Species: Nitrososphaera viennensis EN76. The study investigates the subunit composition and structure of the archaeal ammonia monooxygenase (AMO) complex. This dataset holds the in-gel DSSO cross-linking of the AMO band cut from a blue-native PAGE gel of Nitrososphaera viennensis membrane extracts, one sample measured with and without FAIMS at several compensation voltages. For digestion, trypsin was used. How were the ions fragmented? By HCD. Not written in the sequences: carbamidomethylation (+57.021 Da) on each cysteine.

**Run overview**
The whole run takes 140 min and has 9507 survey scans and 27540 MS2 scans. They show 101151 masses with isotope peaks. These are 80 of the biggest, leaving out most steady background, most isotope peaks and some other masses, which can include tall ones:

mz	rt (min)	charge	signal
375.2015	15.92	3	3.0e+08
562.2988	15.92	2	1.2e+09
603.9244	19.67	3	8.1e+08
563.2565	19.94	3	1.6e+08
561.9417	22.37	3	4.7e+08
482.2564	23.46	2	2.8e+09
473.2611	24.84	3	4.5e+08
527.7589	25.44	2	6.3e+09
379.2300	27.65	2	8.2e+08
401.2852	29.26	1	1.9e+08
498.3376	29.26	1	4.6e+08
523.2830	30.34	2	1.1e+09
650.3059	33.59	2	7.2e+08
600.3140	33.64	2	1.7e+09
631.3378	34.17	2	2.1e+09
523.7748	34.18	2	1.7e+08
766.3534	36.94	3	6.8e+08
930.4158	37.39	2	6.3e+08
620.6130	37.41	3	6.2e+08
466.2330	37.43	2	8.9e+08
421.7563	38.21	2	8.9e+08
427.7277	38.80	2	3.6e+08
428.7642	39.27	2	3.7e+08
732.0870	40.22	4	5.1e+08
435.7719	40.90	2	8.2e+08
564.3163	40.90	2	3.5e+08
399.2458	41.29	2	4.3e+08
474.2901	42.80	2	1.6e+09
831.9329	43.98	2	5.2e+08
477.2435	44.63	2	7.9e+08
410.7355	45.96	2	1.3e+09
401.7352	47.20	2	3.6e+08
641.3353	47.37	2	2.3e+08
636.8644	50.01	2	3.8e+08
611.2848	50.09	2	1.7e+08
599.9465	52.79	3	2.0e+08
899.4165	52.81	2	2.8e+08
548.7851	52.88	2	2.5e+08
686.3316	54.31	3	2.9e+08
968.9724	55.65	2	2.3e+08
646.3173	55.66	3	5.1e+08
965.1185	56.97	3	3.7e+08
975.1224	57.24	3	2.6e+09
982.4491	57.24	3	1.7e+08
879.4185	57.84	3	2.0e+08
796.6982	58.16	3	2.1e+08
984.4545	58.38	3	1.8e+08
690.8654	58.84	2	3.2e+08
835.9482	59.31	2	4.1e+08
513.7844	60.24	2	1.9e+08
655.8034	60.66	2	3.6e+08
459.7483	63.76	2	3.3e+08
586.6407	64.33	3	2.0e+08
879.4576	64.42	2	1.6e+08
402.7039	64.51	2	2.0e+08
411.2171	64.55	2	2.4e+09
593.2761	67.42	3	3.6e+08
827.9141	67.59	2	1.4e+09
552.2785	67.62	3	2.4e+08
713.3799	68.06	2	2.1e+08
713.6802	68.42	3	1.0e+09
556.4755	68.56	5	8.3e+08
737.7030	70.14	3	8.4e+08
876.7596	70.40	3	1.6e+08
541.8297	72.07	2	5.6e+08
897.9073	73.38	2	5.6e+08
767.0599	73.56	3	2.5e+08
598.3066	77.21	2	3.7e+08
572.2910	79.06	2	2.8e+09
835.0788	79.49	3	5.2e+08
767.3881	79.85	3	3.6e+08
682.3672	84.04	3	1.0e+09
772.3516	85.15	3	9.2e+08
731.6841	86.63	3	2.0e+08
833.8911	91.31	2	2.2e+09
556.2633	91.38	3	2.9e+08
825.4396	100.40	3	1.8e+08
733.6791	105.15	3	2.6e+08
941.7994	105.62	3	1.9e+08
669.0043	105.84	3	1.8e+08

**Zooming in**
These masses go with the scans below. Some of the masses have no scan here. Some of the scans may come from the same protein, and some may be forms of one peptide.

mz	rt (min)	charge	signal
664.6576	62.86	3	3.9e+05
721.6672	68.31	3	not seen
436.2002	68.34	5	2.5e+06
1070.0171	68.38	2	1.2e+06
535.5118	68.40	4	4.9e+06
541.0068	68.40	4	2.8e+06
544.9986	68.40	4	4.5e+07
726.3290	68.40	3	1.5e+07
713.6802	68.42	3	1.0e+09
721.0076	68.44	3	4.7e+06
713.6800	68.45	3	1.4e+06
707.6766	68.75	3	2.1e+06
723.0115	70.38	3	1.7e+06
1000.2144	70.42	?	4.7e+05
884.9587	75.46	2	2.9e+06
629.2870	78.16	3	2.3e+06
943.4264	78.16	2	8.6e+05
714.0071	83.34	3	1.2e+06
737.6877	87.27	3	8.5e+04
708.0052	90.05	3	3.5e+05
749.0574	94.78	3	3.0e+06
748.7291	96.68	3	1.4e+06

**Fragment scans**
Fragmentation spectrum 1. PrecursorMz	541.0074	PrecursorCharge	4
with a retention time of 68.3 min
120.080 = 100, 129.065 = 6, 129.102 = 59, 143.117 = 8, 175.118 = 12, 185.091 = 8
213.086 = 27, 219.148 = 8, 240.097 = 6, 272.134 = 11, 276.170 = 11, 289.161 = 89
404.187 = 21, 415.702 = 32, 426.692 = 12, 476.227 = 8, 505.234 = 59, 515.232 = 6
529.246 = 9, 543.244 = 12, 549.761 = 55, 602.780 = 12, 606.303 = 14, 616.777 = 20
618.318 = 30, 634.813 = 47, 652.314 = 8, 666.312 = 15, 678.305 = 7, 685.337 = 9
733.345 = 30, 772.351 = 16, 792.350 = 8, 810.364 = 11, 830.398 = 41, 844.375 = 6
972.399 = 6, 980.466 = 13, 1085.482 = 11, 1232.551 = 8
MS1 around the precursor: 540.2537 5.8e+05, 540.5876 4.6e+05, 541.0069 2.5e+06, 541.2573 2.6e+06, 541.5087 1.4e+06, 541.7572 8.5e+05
Matches: no reliable match

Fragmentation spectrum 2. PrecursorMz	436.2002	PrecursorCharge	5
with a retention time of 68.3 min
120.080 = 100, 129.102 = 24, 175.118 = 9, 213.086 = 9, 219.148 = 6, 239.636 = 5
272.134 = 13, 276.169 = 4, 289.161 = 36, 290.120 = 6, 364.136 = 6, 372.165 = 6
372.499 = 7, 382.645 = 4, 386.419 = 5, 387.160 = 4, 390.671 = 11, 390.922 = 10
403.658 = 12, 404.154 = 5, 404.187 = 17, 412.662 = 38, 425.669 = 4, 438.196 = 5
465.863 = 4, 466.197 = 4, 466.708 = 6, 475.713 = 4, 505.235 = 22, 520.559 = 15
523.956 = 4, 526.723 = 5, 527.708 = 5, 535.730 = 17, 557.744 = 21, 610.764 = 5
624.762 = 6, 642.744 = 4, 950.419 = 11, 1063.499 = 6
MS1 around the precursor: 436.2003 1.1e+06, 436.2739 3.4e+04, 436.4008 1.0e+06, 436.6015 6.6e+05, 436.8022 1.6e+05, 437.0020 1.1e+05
Matches:
  FKETGDNTGIFVPDITDNR with a calcium ion in place of two protons (+37.947 Da) (unlocalised) | 40%
  anything else | 60%
Source protein: Uncharacterized protein (NVIE_016740, A0A060HS03), if the peptide is right
Interpreted peaks: F immonium (120.080) | y1 (175.118) | y2-NH3 (272.134) | b2 (276.169) | y2 (289.161) | y3-NH3 (387.160) | y3 (404.187) | y7-H2O 2+ (425.669) | b8-H2O 2+ (438.196) | b9-H2O 2+ (466.708) | b9 2+ (475.713) | y4 (505.235) | y9 2+ (557.744) | b9 (950.419) | b10 (1063.499)

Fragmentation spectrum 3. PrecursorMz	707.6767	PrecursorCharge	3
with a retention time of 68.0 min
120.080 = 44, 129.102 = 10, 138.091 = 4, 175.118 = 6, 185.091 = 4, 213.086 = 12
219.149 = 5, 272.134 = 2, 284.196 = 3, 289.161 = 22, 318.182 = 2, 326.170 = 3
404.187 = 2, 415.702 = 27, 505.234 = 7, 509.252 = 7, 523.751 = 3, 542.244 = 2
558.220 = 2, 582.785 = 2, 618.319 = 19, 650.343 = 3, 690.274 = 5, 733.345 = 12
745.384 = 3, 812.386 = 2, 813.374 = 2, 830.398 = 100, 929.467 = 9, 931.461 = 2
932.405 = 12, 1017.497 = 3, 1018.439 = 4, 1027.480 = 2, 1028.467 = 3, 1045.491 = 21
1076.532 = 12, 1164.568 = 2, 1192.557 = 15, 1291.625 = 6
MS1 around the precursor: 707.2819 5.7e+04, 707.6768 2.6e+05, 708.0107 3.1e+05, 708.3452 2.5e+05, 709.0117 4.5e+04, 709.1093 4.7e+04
Matches:
  FKET[-18.0106]GDNTGIFVPDITDNR | 30%
  FKETGDNT[-18.0106]GIFVPDITDNR | 30%
  FKE[-18.0106]TGDNTGIFVPDITDNR | 15%
  FKETGD[-18.0106]NTGIFVPDITDNR | 10%
  anything else | 15%
Source protein: Uncharacterized protein (NVIE_016740, A0A060HS03)
Interpreted peaks (best match): F immonium (120.080) | y1 (175.118) | int. ET[-18.0106]-CO (185.091) | int. ET[-18.0106] (213.086) | y2-NH3 (272.134) | y2 (289.161) | int. GIF (318.182) | int. PDI (326.170) | y3 (404.187) | y7 2+ (415.702) | y4 (505.234) | int. PDITD (542.244) | y5 (618.319) | y6 (733.345) | y7-H2O (812.386) | y7-NH3 (813.374) | y7 (830.398) | y8 (929.467) | b9 (932.405) | a10 (1017.497) | b10-H2O (1027.480) | b10-NH3 (1028.467) | b10 (1045.491) | y9 (1076.532) | a11 (1164.568) | b11 (1192.557) | b12 (1291.625)

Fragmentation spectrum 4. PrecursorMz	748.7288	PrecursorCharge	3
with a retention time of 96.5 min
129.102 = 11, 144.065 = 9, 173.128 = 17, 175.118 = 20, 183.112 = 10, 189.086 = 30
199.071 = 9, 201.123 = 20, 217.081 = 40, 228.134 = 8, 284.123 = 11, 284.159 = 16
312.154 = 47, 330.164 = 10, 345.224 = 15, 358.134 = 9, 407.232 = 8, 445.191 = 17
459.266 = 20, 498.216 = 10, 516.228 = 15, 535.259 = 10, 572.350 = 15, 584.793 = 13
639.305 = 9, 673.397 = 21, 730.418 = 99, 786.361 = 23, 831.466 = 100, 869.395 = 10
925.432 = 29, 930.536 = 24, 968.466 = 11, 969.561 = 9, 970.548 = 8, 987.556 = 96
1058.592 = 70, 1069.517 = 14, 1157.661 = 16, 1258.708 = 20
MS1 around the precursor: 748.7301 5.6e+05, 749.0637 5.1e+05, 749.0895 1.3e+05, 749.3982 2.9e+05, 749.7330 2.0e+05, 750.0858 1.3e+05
Matches:
  DTIDAGNVTVTVAGVTGTLNGIR | 99%
Source protein: Uncharacterized protein (NVIE_016740, A0A060HS03)
Interpreted peaks: int. VT-CO (173.128) | y1 (175.118) | int. VT-H2O (183.112) | a2 (189.086) | b2-H2O (199.071) | int. VT (201.123) | b2 (217.081) | int. LN (228.134) | b3-H2O (312.154) | b3 (330.164) | y3 (345.224) | int. DAGN (358.134) | y8-H2O 2+ (407.232) | b4 (445.191) | y4 (459.266) | b5-H2O (498.216) | b5 (516.228) | y5 (572.350) | y6 (673.397) | y7 (730.418) | b8 (786.361) | y8 (831.466) | b9-H2O (869.395) | y9 (930.536) | b10-H2O (968.466) | y10 (987.556) | y11 (1058.592) | b11-H2O (1069.517) | y12 (1157.661) | y13 (1258.708)

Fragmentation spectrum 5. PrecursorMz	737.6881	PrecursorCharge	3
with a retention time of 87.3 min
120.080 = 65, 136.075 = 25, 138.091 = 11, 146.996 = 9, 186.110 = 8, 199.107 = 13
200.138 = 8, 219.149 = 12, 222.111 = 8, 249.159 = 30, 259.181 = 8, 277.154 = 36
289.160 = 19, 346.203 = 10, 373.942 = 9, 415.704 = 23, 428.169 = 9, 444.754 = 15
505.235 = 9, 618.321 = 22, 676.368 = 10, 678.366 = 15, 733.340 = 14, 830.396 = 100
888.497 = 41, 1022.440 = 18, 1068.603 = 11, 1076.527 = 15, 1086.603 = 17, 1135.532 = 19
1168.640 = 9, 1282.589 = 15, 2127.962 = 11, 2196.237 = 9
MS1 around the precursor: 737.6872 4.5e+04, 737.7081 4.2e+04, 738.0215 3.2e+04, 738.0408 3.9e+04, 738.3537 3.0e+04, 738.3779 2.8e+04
Matches: unknown

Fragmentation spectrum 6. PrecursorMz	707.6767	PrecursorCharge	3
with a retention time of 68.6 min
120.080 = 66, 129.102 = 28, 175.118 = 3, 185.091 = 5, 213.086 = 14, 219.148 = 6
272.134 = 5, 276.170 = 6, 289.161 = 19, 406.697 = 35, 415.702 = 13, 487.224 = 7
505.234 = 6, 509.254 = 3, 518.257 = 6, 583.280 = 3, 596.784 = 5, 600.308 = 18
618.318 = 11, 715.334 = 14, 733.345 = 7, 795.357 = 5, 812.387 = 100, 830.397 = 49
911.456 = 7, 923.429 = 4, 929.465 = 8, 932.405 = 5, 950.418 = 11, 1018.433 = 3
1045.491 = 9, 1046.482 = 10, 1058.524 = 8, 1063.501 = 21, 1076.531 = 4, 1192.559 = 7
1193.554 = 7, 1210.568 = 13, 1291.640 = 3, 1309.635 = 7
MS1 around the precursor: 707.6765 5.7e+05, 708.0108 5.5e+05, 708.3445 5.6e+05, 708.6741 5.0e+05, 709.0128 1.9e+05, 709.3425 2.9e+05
Matches: no confident match

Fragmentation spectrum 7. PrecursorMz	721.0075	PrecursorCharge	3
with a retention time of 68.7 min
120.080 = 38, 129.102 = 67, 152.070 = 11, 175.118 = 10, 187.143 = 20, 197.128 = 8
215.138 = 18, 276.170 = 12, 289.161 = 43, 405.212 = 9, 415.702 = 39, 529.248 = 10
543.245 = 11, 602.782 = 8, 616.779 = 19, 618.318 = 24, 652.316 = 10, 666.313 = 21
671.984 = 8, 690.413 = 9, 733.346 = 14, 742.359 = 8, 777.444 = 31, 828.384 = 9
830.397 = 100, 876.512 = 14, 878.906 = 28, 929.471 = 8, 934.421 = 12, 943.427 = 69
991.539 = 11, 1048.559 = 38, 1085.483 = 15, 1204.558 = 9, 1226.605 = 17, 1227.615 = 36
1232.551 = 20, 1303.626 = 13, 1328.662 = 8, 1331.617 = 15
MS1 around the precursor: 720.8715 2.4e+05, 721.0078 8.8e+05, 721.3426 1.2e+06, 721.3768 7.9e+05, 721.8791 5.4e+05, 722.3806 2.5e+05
Matches:
  FKETGDNTGIFVPDITDNR with a sodium ion in place of a proton (+21.982 Da); the site is not settled | 90%
Source protein: Uncharacterized protein (NVIE_016740, A0A060HS03)
Interpreted peaks: F immonium (120.080) | y1 (175.118) | int. IT-CO (187.143) | int. VP (197.128) | int. IT (215.138) | b2 (276.170) | y2 (289.161) | b3 (405.212) | y7 2+ (415.702) | b10 2+ (543.245) | b11 2+ (616.779) | y5 (618.318) | b12 2+ (666.313) | y18 3+ (671.984) | y6 (733.346) | y15 2+ (828.384) | y7 (830.397) | y16 2+ (878.906) | y8 (929.471) | y17-H2O 2+ (934.421) | y17 2+ (943.427) | b10 (1085.483) | a11 (1204.558) | b11 (1232.551) | a12 (1303.626) | b12 (1331.617)

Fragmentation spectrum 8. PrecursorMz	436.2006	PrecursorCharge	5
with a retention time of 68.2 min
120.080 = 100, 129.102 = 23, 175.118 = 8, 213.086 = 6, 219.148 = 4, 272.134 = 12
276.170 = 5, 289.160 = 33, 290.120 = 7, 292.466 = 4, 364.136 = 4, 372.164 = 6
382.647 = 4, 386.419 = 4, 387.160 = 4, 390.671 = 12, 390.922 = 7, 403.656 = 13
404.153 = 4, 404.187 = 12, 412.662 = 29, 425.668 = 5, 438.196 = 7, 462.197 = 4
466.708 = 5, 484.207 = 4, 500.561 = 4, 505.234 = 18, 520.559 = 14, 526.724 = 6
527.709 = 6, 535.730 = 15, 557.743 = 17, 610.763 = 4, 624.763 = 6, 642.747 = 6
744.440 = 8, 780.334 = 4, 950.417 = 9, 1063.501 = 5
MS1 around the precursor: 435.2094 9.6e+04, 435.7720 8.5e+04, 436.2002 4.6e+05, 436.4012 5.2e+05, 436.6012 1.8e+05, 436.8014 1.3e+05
Compared with scan 7, the neutral mass is about 15.97 Da heavier. Shared peaks include scan 7's b2, y1 and y2.
Matches:
  FKETGDNTGIFVPDITDNR plus a calcium ion in place of two protons (+37.947 Da), site not determined | 90%
Source protein: Uncharacterized protein (NVIE_016740, A0A060HS03)
Interpreted peaks: F immonium (120.080) | y1 (175.118) | y2-NH3 (272.134) | b2 (276.170) | y2 (289.160) | y3-NH3 (387.160) | y3 (404.187) | y7-H2O 2+ (425.668) | b8-H2O 2+ (438.196) | b9-H2O 2+ (466.708) | y8 2+ (484.207) | y4 (505.234) | y9 2+ (557.743) | b14 2+ (780.334) | b9 (950.417) | b10 (1063.501)

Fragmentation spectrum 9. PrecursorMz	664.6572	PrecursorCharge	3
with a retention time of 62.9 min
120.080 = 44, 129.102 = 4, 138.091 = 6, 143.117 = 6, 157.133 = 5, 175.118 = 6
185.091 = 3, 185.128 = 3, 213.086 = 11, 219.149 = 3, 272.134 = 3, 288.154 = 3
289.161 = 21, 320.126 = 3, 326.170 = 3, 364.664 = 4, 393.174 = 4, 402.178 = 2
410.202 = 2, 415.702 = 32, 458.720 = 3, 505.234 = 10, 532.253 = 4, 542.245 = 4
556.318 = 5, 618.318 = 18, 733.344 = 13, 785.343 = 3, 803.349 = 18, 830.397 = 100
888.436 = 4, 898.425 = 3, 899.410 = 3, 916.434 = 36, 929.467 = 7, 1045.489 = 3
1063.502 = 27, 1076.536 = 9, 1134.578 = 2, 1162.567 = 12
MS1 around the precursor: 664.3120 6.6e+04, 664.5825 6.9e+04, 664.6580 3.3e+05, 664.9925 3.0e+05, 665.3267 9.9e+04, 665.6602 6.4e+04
Against scan 7, the neutral mass is about 169.05 Da lighter. Recurring here: scan 7's y1, y2, y5, y6, y7, y7 2+ and y8. Moved by the same mass, divided by the ion's charge: that scan's b10 to 916.434 (b9 here), b10 2+ to 458.720 (b9 2+ here), b11 to 1063.502 (b10 here), b11 2+ to 532.253 (b10 2+ here), b12 to 1162.567 (b11 here).
Matches:
  KETGDNTGIFVPDITDNR | 99%
Source protein: Uncharacterized protein (NVIE_016740, A0A060HS03)
Interpreted peaks: F immonium (120.080) | y1 (175.118) | int. PD-CO (185.091) | int. PD (213.086) | y2-NH3 (272.134) | y2 (289.161) | int. PDI (326.170) | b7-H2O 2+ (364.664) | b8-H2O 2+ (393.174) | b8 2+ (402.178) | y7 2+ (415.702) | b9 2+ (458.720) | y4 (505.234) | b10 2+ (532.253) | int. PDITD (542.245) | y5 (618.318) | y6 (733.344) | b8-H2O (785.343) | b8 (803.349) | y7 (830.397) | a9 (888.436) | b9-H2O (898.425) | b9-NH3 (899.410) | b9 (916.434) | y8 (929.467) | b10-H2O (1045.489) | b10 (1063.502) | y9 (1076.536) | a11 (1134.578) | b11 (1162.567)

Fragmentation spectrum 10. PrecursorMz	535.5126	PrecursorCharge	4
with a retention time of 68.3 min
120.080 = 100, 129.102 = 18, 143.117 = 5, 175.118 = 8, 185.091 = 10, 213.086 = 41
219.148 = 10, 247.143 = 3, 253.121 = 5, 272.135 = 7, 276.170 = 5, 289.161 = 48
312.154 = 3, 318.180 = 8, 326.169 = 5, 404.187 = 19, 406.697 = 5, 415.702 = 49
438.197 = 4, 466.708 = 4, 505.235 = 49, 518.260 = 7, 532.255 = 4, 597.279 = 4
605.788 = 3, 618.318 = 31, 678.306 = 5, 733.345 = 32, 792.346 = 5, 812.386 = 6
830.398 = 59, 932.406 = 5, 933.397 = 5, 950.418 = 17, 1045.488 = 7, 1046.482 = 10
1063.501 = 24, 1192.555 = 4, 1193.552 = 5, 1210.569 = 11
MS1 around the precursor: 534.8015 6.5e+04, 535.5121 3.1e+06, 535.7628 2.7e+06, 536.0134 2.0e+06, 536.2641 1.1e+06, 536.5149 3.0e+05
Compared with scan 7, the neutral mass is about 21.98 Da lighter. Shared peaks include scan 7's b2, y1, y2, y5, y6, y7 and y7 2+. Moved by the same mass, divided by the ion's charge: scan 7's b10 to 1063.501, b10 2+ to 532.255, b11 to 1210.569, b11 2+ to 605.788.
Matches:
  FKETGDNTGIFVPDITDNR | 95%
Source protein: Uncharacterized protein (NVIE_016740, A0A060HS03)
Interpreted peaks: F immonium (120.080) | y1 (175.118) | int. PD-CO (185.091) | int. PD (213.086) | int. FV-CO (219.148) | int. FV (247.143) | y4 2+ (253.121) | y2-NH3 (272.135) | b2 (276.170) | y2 (289.161) | int. VPD (312.154) | int. GIF (318.180) | int. PDI (326.169) | y3 (404.187) | y7-H2O 2+ (406.697) | y7 2+ (415.702) | b8-H2O 2+ (438.197) | b9-H2O 2+ (466.708) | y4 (505.235) | b10 2+ (532.255) | b11-NH3 2+ (597.279) | b11 2+ (605.788) | y5 (618.318) | b6 (678.306) | y6 (733.345) | b7 (792.346) | y7-H2O (812.386) | y7 (830.398) | b9-H2O (932.406) | b9-NH3 (933.397) | b9 (950.418) | b10-H2O (1045.488) | b10-NH3 (1046.482) | b10 (1063.501) | b11-H2O (1192.555) | b11-NH3 (1193.552) | b11 (1210.569)

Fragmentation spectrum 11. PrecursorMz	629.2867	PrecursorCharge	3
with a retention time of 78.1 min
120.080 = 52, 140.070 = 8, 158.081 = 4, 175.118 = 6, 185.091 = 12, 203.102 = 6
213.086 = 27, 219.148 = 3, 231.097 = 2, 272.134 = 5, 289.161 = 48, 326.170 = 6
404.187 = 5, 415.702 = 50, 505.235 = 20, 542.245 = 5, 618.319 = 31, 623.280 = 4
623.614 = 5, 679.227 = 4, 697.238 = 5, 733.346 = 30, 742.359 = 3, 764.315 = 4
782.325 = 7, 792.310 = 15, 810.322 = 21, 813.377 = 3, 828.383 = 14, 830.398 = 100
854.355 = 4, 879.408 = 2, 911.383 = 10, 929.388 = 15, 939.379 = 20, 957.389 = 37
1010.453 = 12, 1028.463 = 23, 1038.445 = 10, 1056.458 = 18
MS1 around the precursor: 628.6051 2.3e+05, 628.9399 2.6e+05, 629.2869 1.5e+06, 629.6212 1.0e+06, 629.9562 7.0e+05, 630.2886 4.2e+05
Compared with scan 7, this peptide measures about 275.16 Da lighter. Recurring here: scan 7's y1, y2, y5, y6, y7, y7 2+ and y15 2+. Moved by the same mass: scan 7's b10 to 810.322 (b8 here), b11 to 957.389 (b9 here), b12 to 1056.458 (b10 here).
Matches:
  ETGDNTGIFVPDITDNR and a sodium ion in place of a proton (+21.982 Da), position not fixed by the fragments | 90%
Source protein: Uncharacterized protein (NVIE_016740, A0A060HS03)
Interpreted peaks: F immonium (120.080) | y1 (175.118) | a2 (203.102) | b2-H2O (213.086) | b2 (231.097) | y2-NH3 (272.134) | y2 (289.161) | int. PDI (326.170) | y3 (404.187) | y7 2+ (415.702) | y4 (505.235) | int. PDITD (542.245) | y5 (618.319) | precursor-H2O 3+ (623.280) | precursor-NH3 3+ (623.614) | b7-H2O (679.227) | b7 (697.238) | y6 (733.346) | a8 (782.325) | b8-H2O (792.310) | b8 (810.322) | y7-NH3 (813.377) | y15 2+ (828.383) | y7 (830.398) | a9 (929.388) | b9-H2O (939.379) | b9 (957.389) | a10 (1028.463) | b10-H2O (1038.445) | b10 (1056.458)

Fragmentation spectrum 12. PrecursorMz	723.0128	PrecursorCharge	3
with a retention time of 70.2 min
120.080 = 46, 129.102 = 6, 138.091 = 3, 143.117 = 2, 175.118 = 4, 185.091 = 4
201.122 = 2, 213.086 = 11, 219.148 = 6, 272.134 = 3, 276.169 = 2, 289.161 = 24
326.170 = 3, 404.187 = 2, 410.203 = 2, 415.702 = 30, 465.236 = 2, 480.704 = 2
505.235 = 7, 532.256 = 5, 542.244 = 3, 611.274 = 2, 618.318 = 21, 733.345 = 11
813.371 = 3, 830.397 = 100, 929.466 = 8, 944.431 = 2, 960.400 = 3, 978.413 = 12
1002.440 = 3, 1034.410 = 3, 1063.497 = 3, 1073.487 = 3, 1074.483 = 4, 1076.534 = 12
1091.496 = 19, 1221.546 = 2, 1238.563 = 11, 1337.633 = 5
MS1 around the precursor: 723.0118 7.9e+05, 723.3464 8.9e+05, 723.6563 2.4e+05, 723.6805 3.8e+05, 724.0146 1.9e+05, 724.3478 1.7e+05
Matches:
  FKETGDNT[+27.9949]GIFVPDITDNR | 45%
  FKET[+27.9949]GDNTGIFVPDITDNR | 40%
  anything else | 15%
Source protein: Uncharacterized protein (NVIE_016740, A0A060HS03)
Interpreted peaks (best match): F immonium (120.080) | y1 (175.118) | int. PD-CO (185.091) | int. PD (213.086) | y2-NH3 (272.134) | b2 (276.169) | y2 (289.161) | int. PDI (326.170) | y3 (404.187) | y7 2+ (415.702) | y8 2+ (465.236) | b9-H2O 2+ (480.704) | y4 (505.235) | int. PDITD (542.244) | b11-NH3 2+ (611.274) | y5 (618.318) | y6 (733.345) | y7-NH3 (813.371) | y7 (830.397) | y8 (929.466) | b9-H2O (960.400) | b9 (978.413) | a10 (1063.497) | b10-H2O (1073.487) | b10-H2O iso1 (1074.483) | y9 (1076.534) | b10 (1091.496) | b11-NH3 (1221.546) | b11 (1238.563) | b12 (1337.633)

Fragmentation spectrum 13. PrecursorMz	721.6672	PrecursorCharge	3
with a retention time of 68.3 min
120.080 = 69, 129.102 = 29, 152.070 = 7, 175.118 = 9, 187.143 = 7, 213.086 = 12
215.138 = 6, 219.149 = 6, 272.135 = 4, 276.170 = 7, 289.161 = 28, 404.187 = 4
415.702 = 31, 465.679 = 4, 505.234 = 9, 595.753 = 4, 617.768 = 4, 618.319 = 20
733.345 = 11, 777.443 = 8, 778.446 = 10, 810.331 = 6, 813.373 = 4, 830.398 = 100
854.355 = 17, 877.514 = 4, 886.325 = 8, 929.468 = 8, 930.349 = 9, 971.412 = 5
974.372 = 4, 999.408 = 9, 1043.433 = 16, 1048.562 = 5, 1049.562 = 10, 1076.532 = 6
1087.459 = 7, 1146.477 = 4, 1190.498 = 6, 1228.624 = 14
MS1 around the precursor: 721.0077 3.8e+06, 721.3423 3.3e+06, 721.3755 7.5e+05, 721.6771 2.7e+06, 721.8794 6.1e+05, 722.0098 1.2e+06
Relative to scan 10, this peptide measures about 23.96 Da heavier. The peaks in common include that scan's y1, y2, y3, y4, y5, y6, y7 and y7 2+. Shifted by that mass, divided by the ion's charge: scan 10's b9 to 974.372, b10 to 1087.459, b11 2+ to 617.768.
Matches:
  FKETGDNTGIFVPDITDNR and an aluminium ion in place of three protons (+23.958 Da), position not fixed by the fragments | 90%
Source protein: Uncharacterized protein (NVIE_016740, A0A060HS03)
Interpreted peaks: F immonium (120.080) | y1 (175.118) | int. IT-CO (187.143) | int. PD (213.086) | int. IT (215.138) | y2-NH3 (272.135) | b2 (276.170) | y2 (289.161) | y3 (404.187) | y7 2+ (415.702) | y4 (505.234) | b11 2+ (617.768) | y5 (618.319) | y6 (733.345) | y7-NH3 (813.373) | y7 (830.398) | y8 (929.468) | b9 (974.372) | y9 (1076.532) | b10 (1087.459) | y11-H2O (1228.624)

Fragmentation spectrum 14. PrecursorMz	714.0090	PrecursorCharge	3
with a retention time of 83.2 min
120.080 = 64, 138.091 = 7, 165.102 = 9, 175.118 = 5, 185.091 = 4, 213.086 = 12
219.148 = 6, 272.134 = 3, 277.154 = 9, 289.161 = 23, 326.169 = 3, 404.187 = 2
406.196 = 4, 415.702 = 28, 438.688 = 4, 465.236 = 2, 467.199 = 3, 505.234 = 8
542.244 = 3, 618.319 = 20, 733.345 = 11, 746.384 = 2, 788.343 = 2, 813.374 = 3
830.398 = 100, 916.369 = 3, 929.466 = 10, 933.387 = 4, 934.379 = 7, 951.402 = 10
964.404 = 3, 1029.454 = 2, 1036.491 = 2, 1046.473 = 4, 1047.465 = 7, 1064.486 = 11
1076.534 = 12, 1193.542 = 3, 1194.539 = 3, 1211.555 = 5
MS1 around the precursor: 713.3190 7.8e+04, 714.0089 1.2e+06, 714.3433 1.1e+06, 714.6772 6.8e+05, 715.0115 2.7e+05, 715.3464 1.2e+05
Matches: no reliable match

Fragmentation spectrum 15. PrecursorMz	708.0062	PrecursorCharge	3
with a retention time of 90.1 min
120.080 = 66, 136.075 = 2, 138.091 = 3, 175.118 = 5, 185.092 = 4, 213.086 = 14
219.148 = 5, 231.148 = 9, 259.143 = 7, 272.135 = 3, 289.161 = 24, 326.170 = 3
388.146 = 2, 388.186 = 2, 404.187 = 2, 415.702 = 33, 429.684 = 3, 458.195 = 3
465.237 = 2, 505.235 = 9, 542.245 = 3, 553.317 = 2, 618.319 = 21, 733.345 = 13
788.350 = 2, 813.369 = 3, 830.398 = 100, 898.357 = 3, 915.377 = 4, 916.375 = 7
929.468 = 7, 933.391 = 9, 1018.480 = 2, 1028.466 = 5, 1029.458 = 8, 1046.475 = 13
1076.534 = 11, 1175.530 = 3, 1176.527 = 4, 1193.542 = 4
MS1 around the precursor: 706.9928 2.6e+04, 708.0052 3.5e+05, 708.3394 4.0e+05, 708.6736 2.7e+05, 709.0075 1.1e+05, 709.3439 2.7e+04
Matches:
  FKETGDN[-17.0265]TGIFVPDITDNR | 35%
  anything else | 65%
Source protein: Uncharacterized protein (NVIE_016740, A0A060HS03), if the peptide is right
Interpreted peaks: F immonium (120.080) | y1 (175.118) | int. PD-CO (185.092) | int. PD (213.086) | b2-NH3 (259.143) | y2-NH3 (272.135) | y2 (289.161) | int. PDI (326.170) | b3-NH3 (388.186) | y3 (404.187) | y7 2+ (415.702) | b8-H2O 2+ (429.684) | b9-H2O 2+ (458.195) | y8 2+ (465.237) | y4 (505.235) | int. PDITD (542.245) | y5 (618.319) | y6 (733.345) | y7-NH3 (813.369) | y7 (830.398) | b9-H2O (915.377) | y8 (929.468) | b9 (933.391) | a10 (1018.480) | b10-H2O (1028.466) | b10-NH3 (1029.458) | b10 (1046.475) | y9 (1076.534) | b11-H2O (1175.530) | b11-NH3 (1176.527) | b11 (1193.542)

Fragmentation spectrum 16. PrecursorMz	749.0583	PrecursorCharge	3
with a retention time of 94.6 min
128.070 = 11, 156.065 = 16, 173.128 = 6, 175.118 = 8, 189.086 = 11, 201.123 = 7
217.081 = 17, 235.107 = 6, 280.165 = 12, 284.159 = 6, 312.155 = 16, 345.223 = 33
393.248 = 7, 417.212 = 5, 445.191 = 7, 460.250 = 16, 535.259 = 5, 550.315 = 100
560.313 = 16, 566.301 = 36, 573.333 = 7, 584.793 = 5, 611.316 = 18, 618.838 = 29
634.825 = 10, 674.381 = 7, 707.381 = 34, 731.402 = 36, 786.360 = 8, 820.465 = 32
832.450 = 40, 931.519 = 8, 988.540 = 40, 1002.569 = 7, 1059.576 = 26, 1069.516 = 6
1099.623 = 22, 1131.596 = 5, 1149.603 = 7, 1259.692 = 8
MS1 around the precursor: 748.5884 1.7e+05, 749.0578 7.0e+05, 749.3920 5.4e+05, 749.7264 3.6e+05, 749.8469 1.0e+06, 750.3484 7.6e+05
Compared with scan 4, the neutral mass is about 0.99 Da heavier. Shared peaks include scan 4's b2, b4, b8, y1 and y3. Moved by the same mass: that scan's y4 to 460.250, y5 to 573.333, y6 to 674.381, y7 to 731.402, y8 to 832.450.
Matches:
  DTIDAGNVTVTVAGVTGTLN[+0.9840]GIR | 99%
Source protein: Uncharacterized protein (NVIE_016740, A0A060HS03)
Interpreted peaks: int. VT-CO (173.128) | y1 (175.118) | a2 (189.086) | int. VT (201.123) | b2 (217.081) | b3-H2O (312.155) | y3 (345.223) | b4 (445.191) | y4 (460.250) | y5 (573.333) | y6 (674.381) | y7 (731.402) | b8 (786.360) | y8 (832.450) | y9 (931.519) | y10 (988.540) | y11 (1059.576) | b11-H2O (1069.516) | y13 (1259.692)

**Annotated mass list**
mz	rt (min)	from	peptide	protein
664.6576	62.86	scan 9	KETGDNTGIFVPDITDNR	Uncharacterized protein (A0A060HS03)
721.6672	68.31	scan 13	FKETGDNTGIFVPDITDNR with an aluminium ion in place of three protons (+23.958 Da) (unlocalised)	Uncharacterized protein (A0A060HS03)
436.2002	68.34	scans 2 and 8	FKETGDNTGIFVPDITDNR + a calcium ion in place of two protons (+37.947 Da) (site open)	Uncharacterized protein (A0A060HS03)
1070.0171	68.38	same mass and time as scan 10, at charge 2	FKETGDNTGIFVPDITDNR	Uncharacterized protein (A0A060HS03)
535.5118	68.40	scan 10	FKETGDNTGIFVPDITDNR	Uncharacterized protein (A0A060HS03)
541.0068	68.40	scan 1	unknown	-
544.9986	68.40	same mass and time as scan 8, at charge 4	FKETGDNTGIFVPDITDNR and a calcium ion in place of two protons (+37.947 Da), position not fixed by the fragments	Uncharacterized protein (A0A060HS03)
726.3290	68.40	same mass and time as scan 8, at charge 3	FKETGDNTGIFVPDITDNR with a calcium ion in place of two protons (+37.947 Da); the site is not settled	Uncharacterized protein (A0A060HS03)
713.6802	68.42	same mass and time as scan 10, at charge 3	FKETGDNTGIFVPDITDNR	Uncharacterized protein (A0A060HS03)
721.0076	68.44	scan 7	FKETGDNTGIFVPDITDNR with a sodium ion in place of a proton (+21.982 Da); the site is not settled	Uncharacterized protein (A0A060HS03)
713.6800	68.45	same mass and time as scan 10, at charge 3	FKETGDNTGIFVPDITDNR	Uncharacterized protein (A0A060HS03)
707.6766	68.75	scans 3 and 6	FKET[-18.0106]GDNTGIFVPDITDNR (site uncertain)	Uncharacterized protein (A0A060HS03)
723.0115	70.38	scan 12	FKETGDNT[+27.9949]GIFVPDITDNR (site uncertain)	Uncharacterized protein (A0A060HS03)
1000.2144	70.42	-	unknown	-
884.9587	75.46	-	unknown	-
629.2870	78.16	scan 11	ETGDNTGIFVPDITDNR and a sodium ion in place of a proton (+21.982 Da), position not fixed by the fragments	Uncharacterized protein (A0A060HS03)
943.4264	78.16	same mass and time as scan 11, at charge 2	ETGDNTGIFVPDITDNR plus a sodium ion in place of a proton (+21.982 Da), site not determined	Uncharacterized protein (A0A060HS03)
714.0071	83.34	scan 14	unknown	-
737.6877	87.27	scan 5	unknown	-
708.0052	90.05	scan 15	FKETGDN[-17.0265]TGIFVPDITDNR (only a guess)	Uncharacterized protein (A0A060HS03), if the peptide is right
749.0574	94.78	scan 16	DTIDAGNVTVTVAGVTGTLN[+0.9840]GIR	Uncharacterized protein (A0A060HS03)
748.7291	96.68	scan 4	DTIDAGNVTVTVAGVTGTLNGIR	Uncharacterized protein (A0A060HS03)

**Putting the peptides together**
- Scans 3, 4, 7, 8, 9, 10, 11, 12, 13 and 16: 4 peptides of Uncharacterized protein (NVIE_016740, A0A060HS03). These scans cover residues 362-403 of its 1202 residues. Scans 2 and 15 may belong here too.